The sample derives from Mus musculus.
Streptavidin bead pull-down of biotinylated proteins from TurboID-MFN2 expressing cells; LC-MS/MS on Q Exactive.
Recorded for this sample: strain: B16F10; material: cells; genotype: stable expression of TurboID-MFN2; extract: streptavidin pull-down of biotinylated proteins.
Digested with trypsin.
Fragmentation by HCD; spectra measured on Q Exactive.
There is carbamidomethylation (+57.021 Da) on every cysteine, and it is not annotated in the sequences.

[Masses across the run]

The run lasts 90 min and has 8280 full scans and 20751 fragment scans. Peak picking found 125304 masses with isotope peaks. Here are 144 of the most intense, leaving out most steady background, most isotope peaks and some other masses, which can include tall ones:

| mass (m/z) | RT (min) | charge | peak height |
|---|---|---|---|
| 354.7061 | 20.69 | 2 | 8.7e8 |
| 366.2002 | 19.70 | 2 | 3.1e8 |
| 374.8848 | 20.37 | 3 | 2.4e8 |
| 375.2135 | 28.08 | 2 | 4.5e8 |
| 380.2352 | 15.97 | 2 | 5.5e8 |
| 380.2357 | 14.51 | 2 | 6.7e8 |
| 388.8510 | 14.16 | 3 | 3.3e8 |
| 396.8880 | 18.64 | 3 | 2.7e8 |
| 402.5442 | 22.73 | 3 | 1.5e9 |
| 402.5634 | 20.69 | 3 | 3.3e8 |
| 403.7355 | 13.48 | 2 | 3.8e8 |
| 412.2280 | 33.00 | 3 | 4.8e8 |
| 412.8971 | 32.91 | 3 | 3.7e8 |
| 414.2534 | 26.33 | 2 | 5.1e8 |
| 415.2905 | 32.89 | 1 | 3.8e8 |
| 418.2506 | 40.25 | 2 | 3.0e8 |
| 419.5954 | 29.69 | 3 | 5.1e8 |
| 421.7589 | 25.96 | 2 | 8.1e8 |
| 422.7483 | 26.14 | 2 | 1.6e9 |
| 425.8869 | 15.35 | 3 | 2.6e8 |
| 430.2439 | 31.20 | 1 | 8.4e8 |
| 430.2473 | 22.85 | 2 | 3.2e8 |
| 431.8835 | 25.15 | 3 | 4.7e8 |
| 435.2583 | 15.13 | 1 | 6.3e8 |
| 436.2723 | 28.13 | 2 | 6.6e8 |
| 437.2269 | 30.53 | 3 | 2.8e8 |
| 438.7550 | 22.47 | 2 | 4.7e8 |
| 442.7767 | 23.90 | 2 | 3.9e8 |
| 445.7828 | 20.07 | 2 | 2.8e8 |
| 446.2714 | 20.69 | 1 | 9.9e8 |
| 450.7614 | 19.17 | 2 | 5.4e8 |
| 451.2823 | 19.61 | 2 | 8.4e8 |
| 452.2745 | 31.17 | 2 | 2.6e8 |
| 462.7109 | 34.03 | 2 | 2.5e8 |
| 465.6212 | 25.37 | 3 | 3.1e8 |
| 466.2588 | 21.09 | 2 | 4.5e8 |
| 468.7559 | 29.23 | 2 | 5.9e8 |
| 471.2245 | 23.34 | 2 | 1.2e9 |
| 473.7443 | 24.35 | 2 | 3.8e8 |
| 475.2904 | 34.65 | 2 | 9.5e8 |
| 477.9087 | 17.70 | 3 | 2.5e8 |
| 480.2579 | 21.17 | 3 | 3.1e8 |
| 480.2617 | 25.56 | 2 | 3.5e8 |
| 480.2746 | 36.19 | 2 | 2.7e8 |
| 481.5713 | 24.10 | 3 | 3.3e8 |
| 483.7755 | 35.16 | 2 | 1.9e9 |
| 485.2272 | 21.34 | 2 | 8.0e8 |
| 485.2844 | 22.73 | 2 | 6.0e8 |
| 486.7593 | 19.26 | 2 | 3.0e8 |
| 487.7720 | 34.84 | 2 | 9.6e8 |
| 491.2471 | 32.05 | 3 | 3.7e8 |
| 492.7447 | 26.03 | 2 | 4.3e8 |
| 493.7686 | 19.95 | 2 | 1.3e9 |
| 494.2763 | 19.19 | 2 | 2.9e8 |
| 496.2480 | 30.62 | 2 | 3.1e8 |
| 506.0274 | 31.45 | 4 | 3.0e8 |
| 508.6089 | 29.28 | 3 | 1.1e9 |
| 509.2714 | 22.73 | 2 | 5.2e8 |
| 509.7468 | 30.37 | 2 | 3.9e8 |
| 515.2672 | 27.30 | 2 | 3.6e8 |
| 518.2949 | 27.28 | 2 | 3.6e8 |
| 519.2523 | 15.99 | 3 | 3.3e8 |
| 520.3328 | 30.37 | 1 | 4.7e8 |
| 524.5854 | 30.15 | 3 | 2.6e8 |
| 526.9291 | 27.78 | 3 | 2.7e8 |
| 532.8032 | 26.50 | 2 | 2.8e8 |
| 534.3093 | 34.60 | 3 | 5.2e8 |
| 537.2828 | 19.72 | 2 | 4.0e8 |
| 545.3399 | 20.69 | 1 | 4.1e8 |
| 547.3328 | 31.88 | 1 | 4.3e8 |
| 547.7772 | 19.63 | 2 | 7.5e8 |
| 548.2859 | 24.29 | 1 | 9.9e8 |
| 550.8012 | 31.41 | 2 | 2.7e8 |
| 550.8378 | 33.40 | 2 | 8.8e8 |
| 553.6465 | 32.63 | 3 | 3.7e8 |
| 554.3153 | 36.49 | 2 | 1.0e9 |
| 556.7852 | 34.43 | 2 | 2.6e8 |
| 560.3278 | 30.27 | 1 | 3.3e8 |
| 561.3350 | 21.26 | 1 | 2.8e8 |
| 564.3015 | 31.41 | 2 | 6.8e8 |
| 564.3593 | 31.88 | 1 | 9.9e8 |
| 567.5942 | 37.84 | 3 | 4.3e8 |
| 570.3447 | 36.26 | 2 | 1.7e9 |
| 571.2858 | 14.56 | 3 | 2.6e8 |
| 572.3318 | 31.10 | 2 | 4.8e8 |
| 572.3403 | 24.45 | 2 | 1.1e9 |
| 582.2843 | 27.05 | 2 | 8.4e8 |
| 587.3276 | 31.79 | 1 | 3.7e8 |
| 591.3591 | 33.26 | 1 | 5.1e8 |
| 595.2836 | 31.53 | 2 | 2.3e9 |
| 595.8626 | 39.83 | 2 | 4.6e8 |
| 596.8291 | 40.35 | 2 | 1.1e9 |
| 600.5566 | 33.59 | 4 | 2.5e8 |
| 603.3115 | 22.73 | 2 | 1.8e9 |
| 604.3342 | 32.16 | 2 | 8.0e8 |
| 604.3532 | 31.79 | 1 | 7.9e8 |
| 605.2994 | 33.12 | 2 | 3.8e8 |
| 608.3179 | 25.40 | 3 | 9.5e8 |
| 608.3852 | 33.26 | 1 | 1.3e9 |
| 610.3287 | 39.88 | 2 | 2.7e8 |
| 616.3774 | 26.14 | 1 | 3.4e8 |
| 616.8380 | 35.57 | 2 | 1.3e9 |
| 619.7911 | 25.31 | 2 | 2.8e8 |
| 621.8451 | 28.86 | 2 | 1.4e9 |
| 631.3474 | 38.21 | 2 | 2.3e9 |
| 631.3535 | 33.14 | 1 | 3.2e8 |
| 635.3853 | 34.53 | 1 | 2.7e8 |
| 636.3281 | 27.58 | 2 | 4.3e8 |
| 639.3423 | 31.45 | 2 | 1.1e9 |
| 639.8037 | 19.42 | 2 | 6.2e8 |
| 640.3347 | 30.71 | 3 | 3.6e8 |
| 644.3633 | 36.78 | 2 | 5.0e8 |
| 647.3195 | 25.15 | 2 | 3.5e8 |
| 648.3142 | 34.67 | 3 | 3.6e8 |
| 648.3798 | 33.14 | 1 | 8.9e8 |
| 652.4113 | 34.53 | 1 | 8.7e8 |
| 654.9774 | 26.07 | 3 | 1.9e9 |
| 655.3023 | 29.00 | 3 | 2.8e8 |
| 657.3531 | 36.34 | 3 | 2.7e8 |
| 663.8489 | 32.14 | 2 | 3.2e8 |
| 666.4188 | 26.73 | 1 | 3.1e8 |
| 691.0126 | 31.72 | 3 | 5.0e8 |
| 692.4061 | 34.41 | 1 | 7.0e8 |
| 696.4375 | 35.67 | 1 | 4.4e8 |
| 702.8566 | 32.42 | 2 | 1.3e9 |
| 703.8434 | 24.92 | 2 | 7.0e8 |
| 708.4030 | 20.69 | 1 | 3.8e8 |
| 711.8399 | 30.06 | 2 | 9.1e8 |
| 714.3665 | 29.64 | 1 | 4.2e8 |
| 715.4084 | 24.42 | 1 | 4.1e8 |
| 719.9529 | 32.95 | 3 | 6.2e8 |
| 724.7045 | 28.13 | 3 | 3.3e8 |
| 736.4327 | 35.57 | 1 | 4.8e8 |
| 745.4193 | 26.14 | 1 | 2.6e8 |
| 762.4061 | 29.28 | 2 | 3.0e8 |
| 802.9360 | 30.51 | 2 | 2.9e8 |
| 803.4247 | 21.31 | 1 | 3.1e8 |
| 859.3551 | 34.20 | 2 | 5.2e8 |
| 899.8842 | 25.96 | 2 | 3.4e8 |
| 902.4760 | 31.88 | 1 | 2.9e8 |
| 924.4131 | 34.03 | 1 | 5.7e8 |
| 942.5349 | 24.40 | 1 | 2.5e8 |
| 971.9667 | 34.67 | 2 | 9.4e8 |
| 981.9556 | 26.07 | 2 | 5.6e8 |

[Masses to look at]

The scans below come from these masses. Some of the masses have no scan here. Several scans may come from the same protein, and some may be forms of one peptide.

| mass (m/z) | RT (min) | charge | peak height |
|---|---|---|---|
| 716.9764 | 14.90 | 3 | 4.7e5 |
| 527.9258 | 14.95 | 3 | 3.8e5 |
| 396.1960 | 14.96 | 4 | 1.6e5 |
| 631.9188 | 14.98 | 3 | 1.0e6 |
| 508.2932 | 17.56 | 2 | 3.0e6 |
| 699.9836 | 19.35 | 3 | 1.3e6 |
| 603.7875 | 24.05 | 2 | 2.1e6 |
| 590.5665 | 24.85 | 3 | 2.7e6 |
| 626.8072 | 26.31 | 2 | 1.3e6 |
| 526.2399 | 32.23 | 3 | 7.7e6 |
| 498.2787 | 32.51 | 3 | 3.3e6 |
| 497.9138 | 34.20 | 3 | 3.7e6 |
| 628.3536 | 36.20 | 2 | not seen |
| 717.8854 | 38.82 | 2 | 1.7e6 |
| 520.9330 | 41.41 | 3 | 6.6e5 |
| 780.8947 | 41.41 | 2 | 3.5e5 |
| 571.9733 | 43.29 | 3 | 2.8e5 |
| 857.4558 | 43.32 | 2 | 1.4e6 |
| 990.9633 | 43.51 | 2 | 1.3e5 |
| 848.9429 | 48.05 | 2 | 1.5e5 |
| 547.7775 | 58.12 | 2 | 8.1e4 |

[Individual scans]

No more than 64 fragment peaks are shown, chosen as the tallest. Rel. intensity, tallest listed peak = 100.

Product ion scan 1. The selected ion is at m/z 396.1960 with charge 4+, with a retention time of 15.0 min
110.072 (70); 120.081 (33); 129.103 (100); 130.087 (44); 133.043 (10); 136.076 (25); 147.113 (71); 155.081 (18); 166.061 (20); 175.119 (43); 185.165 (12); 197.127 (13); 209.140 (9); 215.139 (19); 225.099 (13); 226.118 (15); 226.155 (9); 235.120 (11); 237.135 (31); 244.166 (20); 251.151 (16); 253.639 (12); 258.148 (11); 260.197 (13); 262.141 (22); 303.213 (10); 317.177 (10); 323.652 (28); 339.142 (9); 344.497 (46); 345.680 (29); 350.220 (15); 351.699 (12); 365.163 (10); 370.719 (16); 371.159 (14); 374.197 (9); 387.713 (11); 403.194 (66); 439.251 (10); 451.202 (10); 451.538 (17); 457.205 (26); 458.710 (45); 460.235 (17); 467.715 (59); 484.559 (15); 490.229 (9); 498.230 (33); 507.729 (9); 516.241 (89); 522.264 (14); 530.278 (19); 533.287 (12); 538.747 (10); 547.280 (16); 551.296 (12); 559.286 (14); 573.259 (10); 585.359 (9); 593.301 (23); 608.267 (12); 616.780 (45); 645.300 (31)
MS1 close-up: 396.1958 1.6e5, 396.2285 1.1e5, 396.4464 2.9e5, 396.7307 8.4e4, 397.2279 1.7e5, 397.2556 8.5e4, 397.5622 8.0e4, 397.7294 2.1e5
First choice: LVHSNPEDRETER
Certainty: 99%
Fragment annotation: imm H at 110.072 | y1 at 175.119 | a2 at 185.165 | int VH-28 at 209.140 | int HS at 225.099 | int VH at 237.135 | int HSN at 339.142 | y8^3 at 344.497 | y5^2 at 345.680 | b3 at 350.220 | y6^2 at 403.194 | y11^3 at 457.205 | y7-18^2 at 458.710 | y7^2 at 467.715 | y12^3 at 490.229 | int PEDR at 498.230 | y8-17^2 at 507.729 | y8^2 at 516.241 | b5-18 at 533.287 | b5 at 551.296 | y9^2 at 573.259 | y10-17^2 at 608.267 | y10^2 at 616.780

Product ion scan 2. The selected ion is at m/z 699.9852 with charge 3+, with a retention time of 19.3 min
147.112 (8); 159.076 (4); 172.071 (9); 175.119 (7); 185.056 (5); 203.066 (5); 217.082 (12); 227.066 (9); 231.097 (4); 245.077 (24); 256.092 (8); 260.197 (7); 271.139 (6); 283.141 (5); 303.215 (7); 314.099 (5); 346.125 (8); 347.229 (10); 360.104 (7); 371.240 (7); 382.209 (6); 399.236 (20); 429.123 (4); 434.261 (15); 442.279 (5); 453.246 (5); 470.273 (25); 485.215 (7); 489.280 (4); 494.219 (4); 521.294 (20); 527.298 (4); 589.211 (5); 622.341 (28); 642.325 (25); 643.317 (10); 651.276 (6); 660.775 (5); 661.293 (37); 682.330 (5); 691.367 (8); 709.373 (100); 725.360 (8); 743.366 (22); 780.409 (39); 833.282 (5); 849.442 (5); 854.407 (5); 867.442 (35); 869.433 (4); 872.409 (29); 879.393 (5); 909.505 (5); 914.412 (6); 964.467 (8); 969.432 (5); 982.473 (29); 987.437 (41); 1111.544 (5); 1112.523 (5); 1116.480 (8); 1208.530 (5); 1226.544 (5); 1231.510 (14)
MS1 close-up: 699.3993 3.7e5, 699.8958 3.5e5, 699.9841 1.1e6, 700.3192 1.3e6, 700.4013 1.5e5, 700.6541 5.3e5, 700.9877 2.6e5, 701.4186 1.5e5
First choice: KGNVAGDTEDEDSASTSSSLK
Certainty: 99%
Fragment annotation: y1 at 147.112 | int SA at 159.076 | int GN at 172.071 | int DS-18 at 185.056 | int DS at 203.066 | int DT at 217.082 | int ED-18 at 227.066 | int TE at 231.097 | int ED at 245.077 | y2 at 260.197 | int GNV at 271.139 | b3-17 at 283.141 | int DTE at 346.125 | y3 at 347.229 | int DED at 360.104 | a4 at 371.240 | b4-17 at 382.209 | b4 at 399.236 | y4 at 434.261 | a5 at 442.279 | b5-17 at 453.246 | b5 at 470.273 | b10-18^2 at 485.215 | b10^2 at 494.219 | y5 at 521.294 | b6 at 527.298 | y6 at 622.341 | b7 at 642.325 | y7-18 at 691.367 | y7 at 709.373 | b8-18 at 725.360 | b8 at 743.366 | y8 at 780.409 | y9-18 at 849.442 | b9-18 at 854.407 | y9 at 867.442 | b9 at 872.409 | y10-18 at 964.467 | b10-18 at 969.432 | y10 at 982.473 | b10 at 987.437 | b11 at 1116.480 | y12-18 at 1208.530 | y12 at 1226.544 | b12 at 1231.510

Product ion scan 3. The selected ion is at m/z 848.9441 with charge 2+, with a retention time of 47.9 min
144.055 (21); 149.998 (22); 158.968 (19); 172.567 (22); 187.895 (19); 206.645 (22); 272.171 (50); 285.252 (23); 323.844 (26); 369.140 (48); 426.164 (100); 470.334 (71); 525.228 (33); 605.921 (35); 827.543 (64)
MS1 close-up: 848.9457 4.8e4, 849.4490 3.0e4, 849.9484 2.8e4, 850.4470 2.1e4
First choice: [-17.0265]-QEQGVESEPLFPILK
Certainty: 90%
Fragment annotation: b3 at 369.140 | b4 at 426.164 | y4 at 470.334 | b5 at 525.228 | y7 at 827.543

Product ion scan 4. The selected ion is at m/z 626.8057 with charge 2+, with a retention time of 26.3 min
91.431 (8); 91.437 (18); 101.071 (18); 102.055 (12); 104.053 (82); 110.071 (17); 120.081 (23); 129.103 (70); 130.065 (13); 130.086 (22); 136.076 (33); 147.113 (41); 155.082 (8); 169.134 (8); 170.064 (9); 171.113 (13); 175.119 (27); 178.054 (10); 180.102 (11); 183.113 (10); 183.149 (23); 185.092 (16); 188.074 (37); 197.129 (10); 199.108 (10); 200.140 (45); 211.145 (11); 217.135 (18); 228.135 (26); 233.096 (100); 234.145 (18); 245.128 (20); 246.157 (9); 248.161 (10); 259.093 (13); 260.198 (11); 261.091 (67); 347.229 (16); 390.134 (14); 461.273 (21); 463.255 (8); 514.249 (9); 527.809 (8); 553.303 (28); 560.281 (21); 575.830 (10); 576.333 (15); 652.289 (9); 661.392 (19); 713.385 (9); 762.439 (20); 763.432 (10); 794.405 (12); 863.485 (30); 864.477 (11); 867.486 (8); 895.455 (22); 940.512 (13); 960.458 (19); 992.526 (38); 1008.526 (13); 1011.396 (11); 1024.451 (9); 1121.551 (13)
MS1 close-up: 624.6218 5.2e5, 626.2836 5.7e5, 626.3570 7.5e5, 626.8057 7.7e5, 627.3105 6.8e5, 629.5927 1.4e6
First choice: MEETTSLNLSK
Certainty: 99%
Fragment annotation: imm E at 102.055 | imm M at 104.053 | y1-18 at 129.103 | y1-17 at 130.086 | y1 at 147.113 | a2 at 233.096 | y2 at 234.145 | b2 at 261.091 | y3 at 347.229 | b3 at 390.134 | y4 at 461.273 | y6 at 661.392 | y7 at 762.439 | y8 at 863.485 | y9 at 992.526

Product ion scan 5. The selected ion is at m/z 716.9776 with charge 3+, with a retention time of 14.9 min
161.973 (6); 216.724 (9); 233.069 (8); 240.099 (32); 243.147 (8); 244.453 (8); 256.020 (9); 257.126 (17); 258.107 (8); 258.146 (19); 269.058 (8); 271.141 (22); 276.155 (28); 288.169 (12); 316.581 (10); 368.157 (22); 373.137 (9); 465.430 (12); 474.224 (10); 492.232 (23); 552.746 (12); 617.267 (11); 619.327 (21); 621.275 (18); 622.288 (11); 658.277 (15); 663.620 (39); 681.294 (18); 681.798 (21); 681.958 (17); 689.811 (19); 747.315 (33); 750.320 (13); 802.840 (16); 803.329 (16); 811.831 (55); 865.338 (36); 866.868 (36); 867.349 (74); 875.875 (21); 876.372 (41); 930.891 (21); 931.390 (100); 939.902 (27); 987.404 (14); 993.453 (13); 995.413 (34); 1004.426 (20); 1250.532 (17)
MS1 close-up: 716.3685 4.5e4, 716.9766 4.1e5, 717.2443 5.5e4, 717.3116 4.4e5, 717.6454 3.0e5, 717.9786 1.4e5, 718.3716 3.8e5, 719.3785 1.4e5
First choice: AAQQQEDQEQKDEESEEK
Certainty: 99%
Fragment annotation: int QE-18 at 240.099 | a3 at 243.147 | int QQ at 257.126 | int QE at 258.107 | y2-18 at 258.146 | b3 at 271.141 | y2 at 276.155 | int QED at 373.137 | y4-18 at 474.224 | y4 at 492.232 | y9-17^2 at 552.746 | y10-17^2 at 617.267 | y5 at 621.275 | y11-17^2 at 681.294 | y11-17^2 isotope at 681.798 | y11^2 at 689.811 | y12^2 at 747.315 | y6 at 750.320 | y13-18^2 at 802.840 | y13-17^2 at 803.329 | y13^2 at 811.831 | y7 at 865.338 | y14-18^2 at 866.868 | y14-17^2 at 867.349 | y14^2 at 875.875 | y14^2 isotope at 876.372 | y15-18^2 at 930.891 | y15-17^2 at 931.390 | y15^2 at 939.902 | y8 at 993.453 | y16-17^2 at 995.413 | y10 at 1250.532

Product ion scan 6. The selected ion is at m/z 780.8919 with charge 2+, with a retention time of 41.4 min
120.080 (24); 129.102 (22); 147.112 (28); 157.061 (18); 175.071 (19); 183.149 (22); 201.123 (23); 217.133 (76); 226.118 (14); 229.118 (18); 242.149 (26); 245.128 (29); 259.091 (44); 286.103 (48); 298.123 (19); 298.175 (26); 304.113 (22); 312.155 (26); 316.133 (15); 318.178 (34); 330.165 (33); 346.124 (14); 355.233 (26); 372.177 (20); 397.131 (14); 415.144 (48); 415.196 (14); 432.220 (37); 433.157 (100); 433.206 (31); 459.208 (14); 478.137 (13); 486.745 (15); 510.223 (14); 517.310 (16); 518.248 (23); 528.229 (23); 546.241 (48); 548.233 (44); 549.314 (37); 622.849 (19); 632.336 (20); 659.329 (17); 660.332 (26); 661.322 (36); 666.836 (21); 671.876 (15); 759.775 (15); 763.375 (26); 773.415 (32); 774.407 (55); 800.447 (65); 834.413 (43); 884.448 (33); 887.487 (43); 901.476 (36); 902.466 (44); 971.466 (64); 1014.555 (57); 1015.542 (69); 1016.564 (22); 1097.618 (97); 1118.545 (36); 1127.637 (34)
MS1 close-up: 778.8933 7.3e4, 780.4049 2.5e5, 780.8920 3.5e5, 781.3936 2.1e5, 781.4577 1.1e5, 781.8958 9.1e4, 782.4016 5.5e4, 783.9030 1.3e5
First choice: SSEEILQLLDN[+0.9840]GNK
Certainty: 90%
Fragment annotation: y1-18 at 129.102 | y1 at 147.112 | b2-18 at 157.061 | b2 at 175.071 | b3-18 at 286.103 | b3 at 304.113 | y3 at 318.178 | int SEE at 346.124 | int ILQ at 355.233 | int EEI at 372.177 | b4-18 at 415.144 | y4-18 at 415.196 | b4 at 433.157 | y4 at 433.206 | int SEEI at 459.208 | a5 at 518.248 | b5-18 at 528.229 | b5 at 546.241 | y5 at 548.233 | b6 at 659.329 | y6 at 661.322 | y7 at 774.407 | y8-18 at 884.448 | y8 at 902.466 | y9 at 1015.542

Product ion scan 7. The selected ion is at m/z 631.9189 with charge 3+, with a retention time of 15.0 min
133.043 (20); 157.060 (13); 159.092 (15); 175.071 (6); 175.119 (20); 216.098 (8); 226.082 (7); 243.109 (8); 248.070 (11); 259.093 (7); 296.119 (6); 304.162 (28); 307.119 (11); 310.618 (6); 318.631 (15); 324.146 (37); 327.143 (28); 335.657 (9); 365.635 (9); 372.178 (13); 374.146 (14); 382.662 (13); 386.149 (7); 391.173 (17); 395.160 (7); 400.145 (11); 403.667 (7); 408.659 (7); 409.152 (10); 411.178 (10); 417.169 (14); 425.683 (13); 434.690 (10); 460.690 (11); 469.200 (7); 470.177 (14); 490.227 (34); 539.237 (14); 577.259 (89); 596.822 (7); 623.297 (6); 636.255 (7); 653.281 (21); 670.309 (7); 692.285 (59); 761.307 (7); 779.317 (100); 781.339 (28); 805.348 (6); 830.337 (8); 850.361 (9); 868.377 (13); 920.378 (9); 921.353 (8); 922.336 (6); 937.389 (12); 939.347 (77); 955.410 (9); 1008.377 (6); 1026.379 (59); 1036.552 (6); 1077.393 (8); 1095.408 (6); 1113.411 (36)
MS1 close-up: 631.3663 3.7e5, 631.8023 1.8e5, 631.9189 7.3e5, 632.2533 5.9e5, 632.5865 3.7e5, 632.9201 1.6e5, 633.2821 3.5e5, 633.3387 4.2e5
First choice: WHSQNQSSCSDSGEER
Certainty: 99%
Fragment annotation: imm C(cam) at 133.043 | int SS-18 at 157.060 | imm W at 159.092 | int SS at 175.071 | y1 at 175.119 | int SQ at 216.098 | int QN at 243.109 | int SC at 248.070 | int EE at 259.093 | y2 at 304.162 | b5-17^2 at 318.631 | b2 at 324.146 | b5^2 at 327.143 | b6-17^2 at 382.662 | b6^2 at 391.173 | b3 at 411.178 | b7-18^2 at 425.683 | b7^2 at 434.690 | b8-18^2 at 469.200 | y8^2 at 470.177 | y4 at 490.227 | b4 at 539.237 | y5 at 577.259 | b5-17 at 636.255 | b5 at 653.281 | y6 at 692.285 | y7-18 at 761.307 | y7 at 779.317 | b6 at 781.339 | b7-18 at 850.361 | b7 at 868.377 | b8-18 at 937.389 | y8 at 939.347 | b8 at 955.410 | y9-18 at 1008.377 | y9 at 1026.379 | y10-18 at 1095.408 | y10 at 1113.411

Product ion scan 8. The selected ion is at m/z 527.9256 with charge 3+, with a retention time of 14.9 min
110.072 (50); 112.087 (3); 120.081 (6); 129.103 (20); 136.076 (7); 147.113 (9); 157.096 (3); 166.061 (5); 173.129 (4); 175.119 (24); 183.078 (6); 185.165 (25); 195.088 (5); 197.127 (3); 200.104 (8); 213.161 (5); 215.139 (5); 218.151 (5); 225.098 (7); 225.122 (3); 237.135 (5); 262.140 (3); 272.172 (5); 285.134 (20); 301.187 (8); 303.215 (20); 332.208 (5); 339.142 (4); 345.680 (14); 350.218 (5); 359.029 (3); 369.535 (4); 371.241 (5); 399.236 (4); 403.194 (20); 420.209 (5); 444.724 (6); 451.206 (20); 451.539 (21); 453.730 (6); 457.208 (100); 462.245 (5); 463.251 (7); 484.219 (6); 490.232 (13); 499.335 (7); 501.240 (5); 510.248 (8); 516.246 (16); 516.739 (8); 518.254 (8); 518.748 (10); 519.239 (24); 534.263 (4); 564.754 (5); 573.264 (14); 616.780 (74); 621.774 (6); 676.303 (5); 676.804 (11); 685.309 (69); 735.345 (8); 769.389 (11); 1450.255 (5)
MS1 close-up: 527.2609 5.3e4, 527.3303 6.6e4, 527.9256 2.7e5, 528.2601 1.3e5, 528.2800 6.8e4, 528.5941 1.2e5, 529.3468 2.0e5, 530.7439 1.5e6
The same neutral mass as scan 1, at another charge and at about the same time. Shared peaks include scan 1's y1, y5^2, y6^2, y8^2, y9^2, y10^2, y11^3 and y12^3.
First choice: LVHSNPEDRETER
Certainty: 99%
Fragment annotation: imm H at 110.072 | imm R-17 at 112.087 | y1 at 175.119 | a2 at 185.165 | b2 at 213.161 | int HS at 225.098 | int VH at 237.135 | b3-18 at 332.208 | int HSN at 339.142 | y5^2 at 345.680 | b3 at 350.218 | y6^2 at 403.194 | y11^3 at 457.208 | y12^3 at 490.232 | y8^2 at 516.246 | b5-17 at 534.263 | y9-17^2 at 564.754 | y9^2 at 573.264 | y10^2 at 616.780 | y11-18^2 at 676.303 | y11^2 at 685.309

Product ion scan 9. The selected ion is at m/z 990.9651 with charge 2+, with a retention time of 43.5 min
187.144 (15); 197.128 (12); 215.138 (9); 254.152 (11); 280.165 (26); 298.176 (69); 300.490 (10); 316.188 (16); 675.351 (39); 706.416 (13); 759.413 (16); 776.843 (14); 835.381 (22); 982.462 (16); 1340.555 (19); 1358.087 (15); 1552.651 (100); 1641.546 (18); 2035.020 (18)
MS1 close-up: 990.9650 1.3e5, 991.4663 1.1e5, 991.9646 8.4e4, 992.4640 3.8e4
First choice: ITTIPDGDWFCPACISK
Certainty: 90%
Fragment annotation: a2 at 187.144 | b2-18 at 197.128 | b2 at 215.138 | b3-18 at 298.176 | b3 at 316.188 | y6 at 675.351 | y13^2 at 776.843 | y7 at 835.381 | y8 at 982.462 | y11 at 1340.555 | y13 at 1552.651

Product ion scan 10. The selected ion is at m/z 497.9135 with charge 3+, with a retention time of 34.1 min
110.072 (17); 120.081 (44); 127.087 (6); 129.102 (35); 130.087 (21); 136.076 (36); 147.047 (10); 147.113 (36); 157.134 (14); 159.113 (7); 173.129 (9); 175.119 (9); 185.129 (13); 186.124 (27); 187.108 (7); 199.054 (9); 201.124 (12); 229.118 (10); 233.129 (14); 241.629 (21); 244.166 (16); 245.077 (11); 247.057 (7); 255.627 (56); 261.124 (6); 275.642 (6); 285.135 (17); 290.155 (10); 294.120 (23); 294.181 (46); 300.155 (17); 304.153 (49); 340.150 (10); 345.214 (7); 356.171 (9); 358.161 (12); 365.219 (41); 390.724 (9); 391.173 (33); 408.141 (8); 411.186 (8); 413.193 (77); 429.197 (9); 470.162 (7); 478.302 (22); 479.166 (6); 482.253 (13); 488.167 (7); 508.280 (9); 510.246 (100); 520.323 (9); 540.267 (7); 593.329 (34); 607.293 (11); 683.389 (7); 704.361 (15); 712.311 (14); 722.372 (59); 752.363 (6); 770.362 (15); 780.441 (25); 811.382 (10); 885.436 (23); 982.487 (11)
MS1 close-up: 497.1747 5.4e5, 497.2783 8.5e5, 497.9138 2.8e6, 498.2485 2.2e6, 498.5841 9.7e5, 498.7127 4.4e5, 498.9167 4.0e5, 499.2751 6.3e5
First choice: FHAGPPYEDIAFK
Certainty: 99%
Fragment annotation: imm H at 110.072 | imm F at 120.081 | y1-18 at 129.102 | y1-17 at 130.087 | imm Y at 136.076 | y1 at 147.113 | int IA-28 at 157.134 | int IA at 185.129 | int DI-28 at 201.124 | int DI at 229.118 | int PY-28 at 233.129 | int ED at 245.077 | b5^2 at 255.627 | int PY at 261.124 | b2 at 285.135 | y2 at 294.181 | int DIA at 300.155 | b6^2 at 304.153 | int EDI-18 at 340.150 | b3 at 356.171 | int EDI at 358.161 | y3 at 365.219 | int YED at 408.141 | b4 at 413.193 | int EDIA at 429.197 | y4 at 478.302 | a5 at 482.253 | b5 at 510.246 | y5 at 593.329 | b6 at 607.293 | y6-18 at 704.361 | y6 at 722.372 | b7 at 770.362 | y7 at 885.436 | y8 at 982.487

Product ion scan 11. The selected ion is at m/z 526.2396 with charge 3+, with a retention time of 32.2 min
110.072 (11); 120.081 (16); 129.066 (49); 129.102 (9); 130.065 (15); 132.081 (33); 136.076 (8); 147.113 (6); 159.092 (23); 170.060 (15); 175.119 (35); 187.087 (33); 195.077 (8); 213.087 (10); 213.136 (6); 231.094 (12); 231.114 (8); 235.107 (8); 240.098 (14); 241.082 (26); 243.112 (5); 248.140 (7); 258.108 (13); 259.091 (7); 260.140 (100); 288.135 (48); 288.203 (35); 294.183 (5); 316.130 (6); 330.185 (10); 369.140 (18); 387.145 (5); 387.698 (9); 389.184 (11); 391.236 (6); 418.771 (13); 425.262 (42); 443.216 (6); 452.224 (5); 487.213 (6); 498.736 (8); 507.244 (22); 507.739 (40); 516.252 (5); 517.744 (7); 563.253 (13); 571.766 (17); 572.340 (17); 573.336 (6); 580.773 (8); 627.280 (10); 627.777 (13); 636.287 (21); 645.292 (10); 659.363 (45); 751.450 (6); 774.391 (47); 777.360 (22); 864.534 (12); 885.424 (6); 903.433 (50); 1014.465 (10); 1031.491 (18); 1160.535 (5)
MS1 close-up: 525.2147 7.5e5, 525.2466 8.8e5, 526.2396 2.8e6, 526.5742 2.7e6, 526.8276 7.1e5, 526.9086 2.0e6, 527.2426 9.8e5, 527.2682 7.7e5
First choice: TWEEQEDSFHLR
Certainty: 99%
Fragment annotation: imm H at 110.072 | imm F at 120.081 | imm W at 159.092 | y1 at 175.119 | y3^2 at 213.136 | int SF at 235.107 | int EQ-18 at 240.098 | int EE-18 at 241.082 | int EQ at 258.108 | int EE at 259.091 | a2 at 260.140 | b2 at 288.135 | y2 at 288.203 | int WE at 316.130 | y5^2 at 330.185 | y6^2 at 387.698 | a3 at 389.184 | y3 at 425.262 | y7-18^2 at 443.216 | y7^2 at 452.224 | y8-18^2 at 507.244 | y8-17^2 at 507.739 | y8^2 at 516.252 | y9-18^2 at 571.766 | y9^2 at 580.773 | y10-18^2 at 636.287 | y10^2 at 645.292 | y5 at 659.363 | y6 at 774.391 | y7-18 at 885.424 | y7 at 903.433 | y8-17 at 1014.465 | y8 at 1031.491 | y9 at 1160.535

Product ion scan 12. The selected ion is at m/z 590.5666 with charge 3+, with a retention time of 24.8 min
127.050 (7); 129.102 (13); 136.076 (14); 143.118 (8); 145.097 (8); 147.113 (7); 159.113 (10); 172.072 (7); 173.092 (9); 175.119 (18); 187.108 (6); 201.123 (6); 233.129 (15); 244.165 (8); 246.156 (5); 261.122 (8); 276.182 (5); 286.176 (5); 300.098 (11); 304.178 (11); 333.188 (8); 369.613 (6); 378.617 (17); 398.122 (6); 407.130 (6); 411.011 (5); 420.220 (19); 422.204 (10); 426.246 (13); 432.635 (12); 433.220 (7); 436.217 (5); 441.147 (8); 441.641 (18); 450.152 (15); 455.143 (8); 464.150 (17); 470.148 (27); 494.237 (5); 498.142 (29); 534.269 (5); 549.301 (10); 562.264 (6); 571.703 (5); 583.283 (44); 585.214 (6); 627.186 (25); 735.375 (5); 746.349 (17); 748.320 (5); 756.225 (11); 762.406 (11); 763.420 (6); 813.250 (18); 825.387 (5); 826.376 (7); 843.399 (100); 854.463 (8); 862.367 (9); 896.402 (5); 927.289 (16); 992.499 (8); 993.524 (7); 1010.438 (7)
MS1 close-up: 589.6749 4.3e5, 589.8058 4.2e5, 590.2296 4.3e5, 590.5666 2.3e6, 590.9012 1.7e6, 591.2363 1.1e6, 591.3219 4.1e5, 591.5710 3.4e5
First choice: unidentified

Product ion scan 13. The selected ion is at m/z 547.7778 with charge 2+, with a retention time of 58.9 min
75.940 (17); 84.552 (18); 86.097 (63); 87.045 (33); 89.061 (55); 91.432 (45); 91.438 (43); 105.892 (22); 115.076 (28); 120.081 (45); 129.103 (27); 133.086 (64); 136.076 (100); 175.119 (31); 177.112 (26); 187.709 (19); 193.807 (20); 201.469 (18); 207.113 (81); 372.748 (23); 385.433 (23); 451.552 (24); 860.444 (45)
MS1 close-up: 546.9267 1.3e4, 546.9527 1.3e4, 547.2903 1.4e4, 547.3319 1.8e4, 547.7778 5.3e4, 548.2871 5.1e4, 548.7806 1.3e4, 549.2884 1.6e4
First choice: no peptide assigned

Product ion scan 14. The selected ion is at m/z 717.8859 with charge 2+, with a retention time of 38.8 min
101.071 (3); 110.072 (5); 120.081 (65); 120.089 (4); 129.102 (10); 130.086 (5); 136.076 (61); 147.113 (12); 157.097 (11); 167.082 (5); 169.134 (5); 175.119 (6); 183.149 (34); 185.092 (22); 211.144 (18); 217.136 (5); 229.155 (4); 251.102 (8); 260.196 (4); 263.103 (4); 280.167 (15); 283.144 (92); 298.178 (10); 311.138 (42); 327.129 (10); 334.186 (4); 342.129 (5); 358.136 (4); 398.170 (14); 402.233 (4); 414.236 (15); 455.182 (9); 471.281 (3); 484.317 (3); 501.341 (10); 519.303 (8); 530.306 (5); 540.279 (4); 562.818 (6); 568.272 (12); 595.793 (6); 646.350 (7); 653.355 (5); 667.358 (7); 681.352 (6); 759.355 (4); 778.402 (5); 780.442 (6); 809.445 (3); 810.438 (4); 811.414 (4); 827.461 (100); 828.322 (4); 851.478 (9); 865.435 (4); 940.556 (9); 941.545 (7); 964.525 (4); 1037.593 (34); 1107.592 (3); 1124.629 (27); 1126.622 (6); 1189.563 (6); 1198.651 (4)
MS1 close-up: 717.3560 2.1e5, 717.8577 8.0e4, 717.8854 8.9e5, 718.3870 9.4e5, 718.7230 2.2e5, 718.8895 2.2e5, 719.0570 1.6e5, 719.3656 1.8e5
First choice: FYSPLPNDQLLK
Certainty: 99%
Fragment annotation: imm Q at 101.071 | imm F at 120.081 | y1-18 at 129.102 | y1-17 at 130.086 | imm Y at 136.076 | y1 at 147.113 | int SP-28 at 157.097 | int SP-18 at 167.082 | int PL-28 at 183.149 | int SP at 185.092 | int PL at 211.144 | int YS at 251.102 | y2 at 260.196 | int SPL-18 at 280.167 | a2 at 283.144 | int SPL at 298.178 | b2 at 311.138 | int PND at 327.129 | int NDQ at 358.136 | b3 at 398.170 | y7^2 at 414.236 | y4-17 at 484.317 | y4 at 501.341 | y9^2 at 519.303 | y10^2 at 562.818 | int PNDQL at 568.272 | int PNDQLL at 681.352 | y7-18 at 809.445 | y7-17 at 810.438 | y7 at 827.461 | y9 at 1037.593 | y10 at 1124.629

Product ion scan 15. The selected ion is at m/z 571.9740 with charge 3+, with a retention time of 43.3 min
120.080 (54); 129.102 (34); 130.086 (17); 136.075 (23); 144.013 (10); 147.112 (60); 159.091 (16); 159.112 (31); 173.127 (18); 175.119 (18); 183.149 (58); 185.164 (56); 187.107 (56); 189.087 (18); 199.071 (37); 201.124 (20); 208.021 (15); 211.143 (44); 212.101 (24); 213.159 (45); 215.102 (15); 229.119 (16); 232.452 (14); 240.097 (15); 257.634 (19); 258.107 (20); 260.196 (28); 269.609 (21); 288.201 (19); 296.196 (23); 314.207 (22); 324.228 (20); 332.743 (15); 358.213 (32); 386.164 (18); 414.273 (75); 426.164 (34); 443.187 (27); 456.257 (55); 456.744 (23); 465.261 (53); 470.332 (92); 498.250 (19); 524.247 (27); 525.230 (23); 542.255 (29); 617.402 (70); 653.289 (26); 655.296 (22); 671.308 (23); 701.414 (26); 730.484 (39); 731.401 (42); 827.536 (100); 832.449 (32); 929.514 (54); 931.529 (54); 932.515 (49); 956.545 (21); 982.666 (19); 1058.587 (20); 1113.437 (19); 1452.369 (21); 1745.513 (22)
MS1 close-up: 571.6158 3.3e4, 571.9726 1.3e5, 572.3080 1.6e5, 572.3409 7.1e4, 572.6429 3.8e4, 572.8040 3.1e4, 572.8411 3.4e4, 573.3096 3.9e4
Against scan 3, the neutral mass is about 17.03 Da heavier. The peaks in common include scan 3's y4 and y7. Moved by the same mass: scan 3's b3 to 386.164, b4 to 443.187, b5 to 542.255.
First choice: QEQGVESEPLFPILK
Certainty: 99%
Fragment annotation: imm F at 120.080 | y1-18 at 129.102 | y1-17 at 130.086 | y1 at 147.112 | b2-18 at 240.097 | b2 at 258.107 | y2 at 260.196 | int PIL at 324.228 | int PLF at 358.213 | b3 at 386.164 | y7^2 at 414.273 | b4-17 at 426.164 | b4 at 443.187 | y4 at 470.332 | b5-18 at 524.247 | b5-17 at 525.230 | b5 at 542.255 | y5 at 617.402 | b6-18 at 653.289 | y6 at 730.484 | y7 at 827.536

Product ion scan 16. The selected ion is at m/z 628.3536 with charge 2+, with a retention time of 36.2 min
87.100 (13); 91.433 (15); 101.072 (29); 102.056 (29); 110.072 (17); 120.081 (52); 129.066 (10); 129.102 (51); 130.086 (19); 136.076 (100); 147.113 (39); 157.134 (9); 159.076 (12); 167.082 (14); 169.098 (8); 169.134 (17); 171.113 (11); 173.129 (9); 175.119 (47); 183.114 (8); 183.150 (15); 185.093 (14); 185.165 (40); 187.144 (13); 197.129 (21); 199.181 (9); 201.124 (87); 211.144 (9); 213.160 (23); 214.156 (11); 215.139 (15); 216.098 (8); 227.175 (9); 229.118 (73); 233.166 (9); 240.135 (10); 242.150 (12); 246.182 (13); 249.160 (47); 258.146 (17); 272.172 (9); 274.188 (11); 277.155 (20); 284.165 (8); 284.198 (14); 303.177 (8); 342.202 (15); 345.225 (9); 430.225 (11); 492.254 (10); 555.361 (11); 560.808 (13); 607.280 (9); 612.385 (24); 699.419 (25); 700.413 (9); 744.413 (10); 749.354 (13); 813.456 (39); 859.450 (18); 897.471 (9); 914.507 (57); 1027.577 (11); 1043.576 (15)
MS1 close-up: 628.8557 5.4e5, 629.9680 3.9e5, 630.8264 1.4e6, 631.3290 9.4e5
First choice: DLLTNSGPLAVR
Certainty: 99%
Fragment annotation: y1 at 175.119 | a2 at 201.124 | b2 at 229.118 | y2 at 274.188 | int LAV at 284.198 | b3 at 342.202 | y3 at 345.225 | y5 at 555.361 | y6 at 612.385 | y7 at 699.419 | y8 at 813.456 | y9 at 914.507

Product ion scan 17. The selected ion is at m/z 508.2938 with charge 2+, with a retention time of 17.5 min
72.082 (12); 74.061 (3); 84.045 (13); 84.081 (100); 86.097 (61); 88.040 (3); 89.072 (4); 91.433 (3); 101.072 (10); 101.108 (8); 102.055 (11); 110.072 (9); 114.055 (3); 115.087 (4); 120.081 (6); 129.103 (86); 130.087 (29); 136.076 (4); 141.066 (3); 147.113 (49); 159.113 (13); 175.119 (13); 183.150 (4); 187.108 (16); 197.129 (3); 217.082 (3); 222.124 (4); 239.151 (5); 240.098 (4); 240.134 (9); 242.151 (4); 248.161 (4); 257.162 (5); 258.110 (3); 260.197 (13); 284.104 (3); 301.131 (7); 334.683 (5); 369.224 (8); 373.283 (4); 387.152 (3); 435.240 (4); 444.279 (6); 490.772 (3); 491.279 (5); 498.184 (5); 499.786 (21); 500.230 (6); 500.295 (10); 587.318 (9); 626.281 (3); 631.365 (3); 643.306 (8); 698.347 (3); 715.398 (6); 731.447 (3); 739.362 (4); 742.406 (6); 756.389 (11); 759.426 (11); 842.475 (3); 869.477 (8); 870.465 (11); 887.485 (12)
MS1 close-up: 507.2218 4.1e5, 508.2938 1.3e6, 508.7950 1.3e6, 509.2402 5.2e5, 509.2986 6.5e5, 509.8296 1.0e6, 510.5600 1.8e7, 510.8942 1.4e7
First choice: KQQEELLK
Certainty: 99%
Fragment annotation: imm E-18 at 84.045 | imm K-17 at 84.081 | imm L/I at 86.097 | imm Q at 101.072 | a1 at 101.108 | imm E at 102.055 | y1-18 at 129.103 | y1-17 at 130.087 | y1 at 147.113 | b2-18 at 239.151 | int QE-18 at 240.098 | b2-17 at 240.134 | b2 at 257.162 | int QE at 258.110 | y2 at 260.197 | y3 at 373.283 | int QEE at 387.152 | b7^2 at 435.240 | b5-17 at 626.281 | y5 at 631.365 | b5 at 643.306 | b6-17 at 739.362 | y6-17 at 742.406 | b6 at 756.389 | y6 at 759.426 | b7 at 869.477 | y7-17 at 870.465 | y7 at 887.485

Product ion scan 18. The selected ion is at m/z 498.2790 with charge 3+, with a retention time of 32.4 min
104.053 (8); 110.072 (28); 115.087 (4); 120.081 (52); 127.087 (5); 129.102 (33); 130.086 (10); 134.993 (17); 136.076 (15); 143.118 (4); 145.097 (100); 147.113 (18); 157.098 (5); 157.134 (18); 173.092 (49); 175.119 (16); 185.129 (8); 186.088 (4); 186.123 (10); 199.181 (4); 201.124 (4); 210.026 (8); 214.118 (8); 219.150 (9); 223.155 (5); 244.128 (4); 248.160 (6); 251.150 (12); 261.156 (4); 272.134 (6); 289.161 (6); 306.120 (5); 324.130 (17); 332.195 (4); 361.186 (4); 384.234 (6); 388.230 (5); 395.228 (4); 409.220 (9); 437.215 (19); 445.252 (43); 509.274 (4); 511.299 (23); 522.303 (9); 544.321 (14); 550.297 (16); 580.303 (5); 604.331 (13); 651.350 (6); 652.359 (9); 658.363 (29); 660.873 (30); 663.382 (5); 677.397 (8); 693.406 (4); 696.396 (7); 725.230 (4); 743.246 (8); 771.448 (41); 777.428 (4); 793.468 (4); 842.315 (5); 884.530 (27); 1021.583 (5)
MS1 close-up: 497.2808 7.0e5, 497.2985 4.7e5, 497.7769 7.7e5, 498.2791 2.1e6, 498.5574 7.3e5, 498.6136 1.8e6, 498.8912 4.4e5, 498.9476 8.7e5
First choice: TALGEHLLNVGVNR
Certainty: 99%
Fragment annotation: imm H at 110.072 | int VG-28 at 129.102 | a2 at 145.097 | int VG at 157.098 | int AL-28 at 157.134 | b2 at 173.092 | y1 at 175.119 | int AL at 185.129 | int NV-28 at 186.123 | int NV at 214.118 | int HL-28 at 223.155 | int HL at 251.150 | y2-17 at 272.134 | y2 at 289.161 | int GEH-18 at 306.120 | int GEH at 324.130 | y3 at 388.230 | int LGEH at 437.215 | y4 at 445.252 | y9^2 at 511.299 | y5 at 544.321 | y11^2 at 604.331 | b13-17^2 at 651.350 | y12-17^2 at 652.359 | y6 at 658.363 | y12^2 at 660.873 | y13^2 at 696.396 | y7 at 771.448 | y8 at 884.530 | y9 at 1021.583

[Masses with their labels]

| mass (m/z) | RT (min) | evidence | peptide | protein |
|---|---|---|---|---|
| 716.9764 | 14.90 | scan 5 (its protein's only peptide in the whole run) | AAQQQEDQEQKDEESEEK | Igbp1 (rests on one peptide) |
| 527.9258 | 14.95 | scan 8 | LVHSNPEDRETER | Kif18a |
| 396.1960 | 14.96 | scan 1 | LVHSNPEDRETER | Kif18a |
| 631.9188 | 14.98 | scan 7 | WHSQNQSSCSDSGEER | Cactin |
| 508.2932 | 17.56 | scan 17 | KQQEELLK | Cactin |
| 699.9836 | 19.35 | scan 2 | KGNVAGDTEDEDSASTSSSLK | Baz2b |
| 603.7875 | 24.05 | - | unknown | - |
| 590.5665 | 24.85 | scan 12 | unknown | - |
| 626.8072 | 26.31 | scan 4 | MEETTSLNLSK | Baz2b |
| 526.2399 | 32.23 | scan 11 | TWEEQEDSFHLR | Cactin |
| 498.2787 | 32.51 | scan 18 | TALGEHLLNVGVNR | Baz2b |
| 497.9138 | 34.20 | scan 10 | FHAGPPYEDIAFK | Cactin |
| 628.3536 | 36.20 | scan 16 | DLLTNSGPLAVR | Kif18a |
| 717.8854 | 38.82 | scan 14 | FYSPLPNDQLLK | Baz2b |
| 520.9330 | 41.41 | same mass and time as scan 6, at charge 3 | SSEEILQLLDN[+0.9840]GNK | Kif18a |
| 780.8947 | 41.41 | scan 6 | SSEEILQLLDN[+0.9840]GNK | Kif18a |
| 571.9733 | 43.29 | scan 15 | QEQGVESEPLFPILK | Cactin |
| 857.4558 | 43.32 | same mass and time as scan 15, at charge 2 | QEQGVESEPLFPILK | Cactin |
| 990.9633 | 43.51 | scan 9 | ITTIPDGDWFCPACISK | Baz2b |
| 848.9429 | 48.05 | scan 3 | [-17.0265]-QEQGVESEPLFPILK | Cactin |
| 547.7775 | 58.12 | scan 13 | unknown | - |

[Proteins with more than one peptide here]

- Scans 1, 6, 8 and 16: 3 peptides of Kinesin-like protein KIF18A (Kif18a, Q91WD7). These scans cover residues 169-180, 199-212 and 409-421 of its 886 residues.
- Scans 2, 4, 9, 14 and 18: 5 peptides of Bromodomain adjacent to zinc finger domain protein 2B (Baz2b, A2AUY4). These scans cover residues 1077-1090, 1457-1468, 1920-1936, 1962-1982 and 1993-2003 of its 2123 residues.
- Scans 3, 7, 10, 11, 15 and 17: 5 peptides of Splicing factor Cactin (Cactin, Q9CS00). These scans cover residues 102-117, 173-180, 301-312, 492-506 and 724-736 of its 772 residues.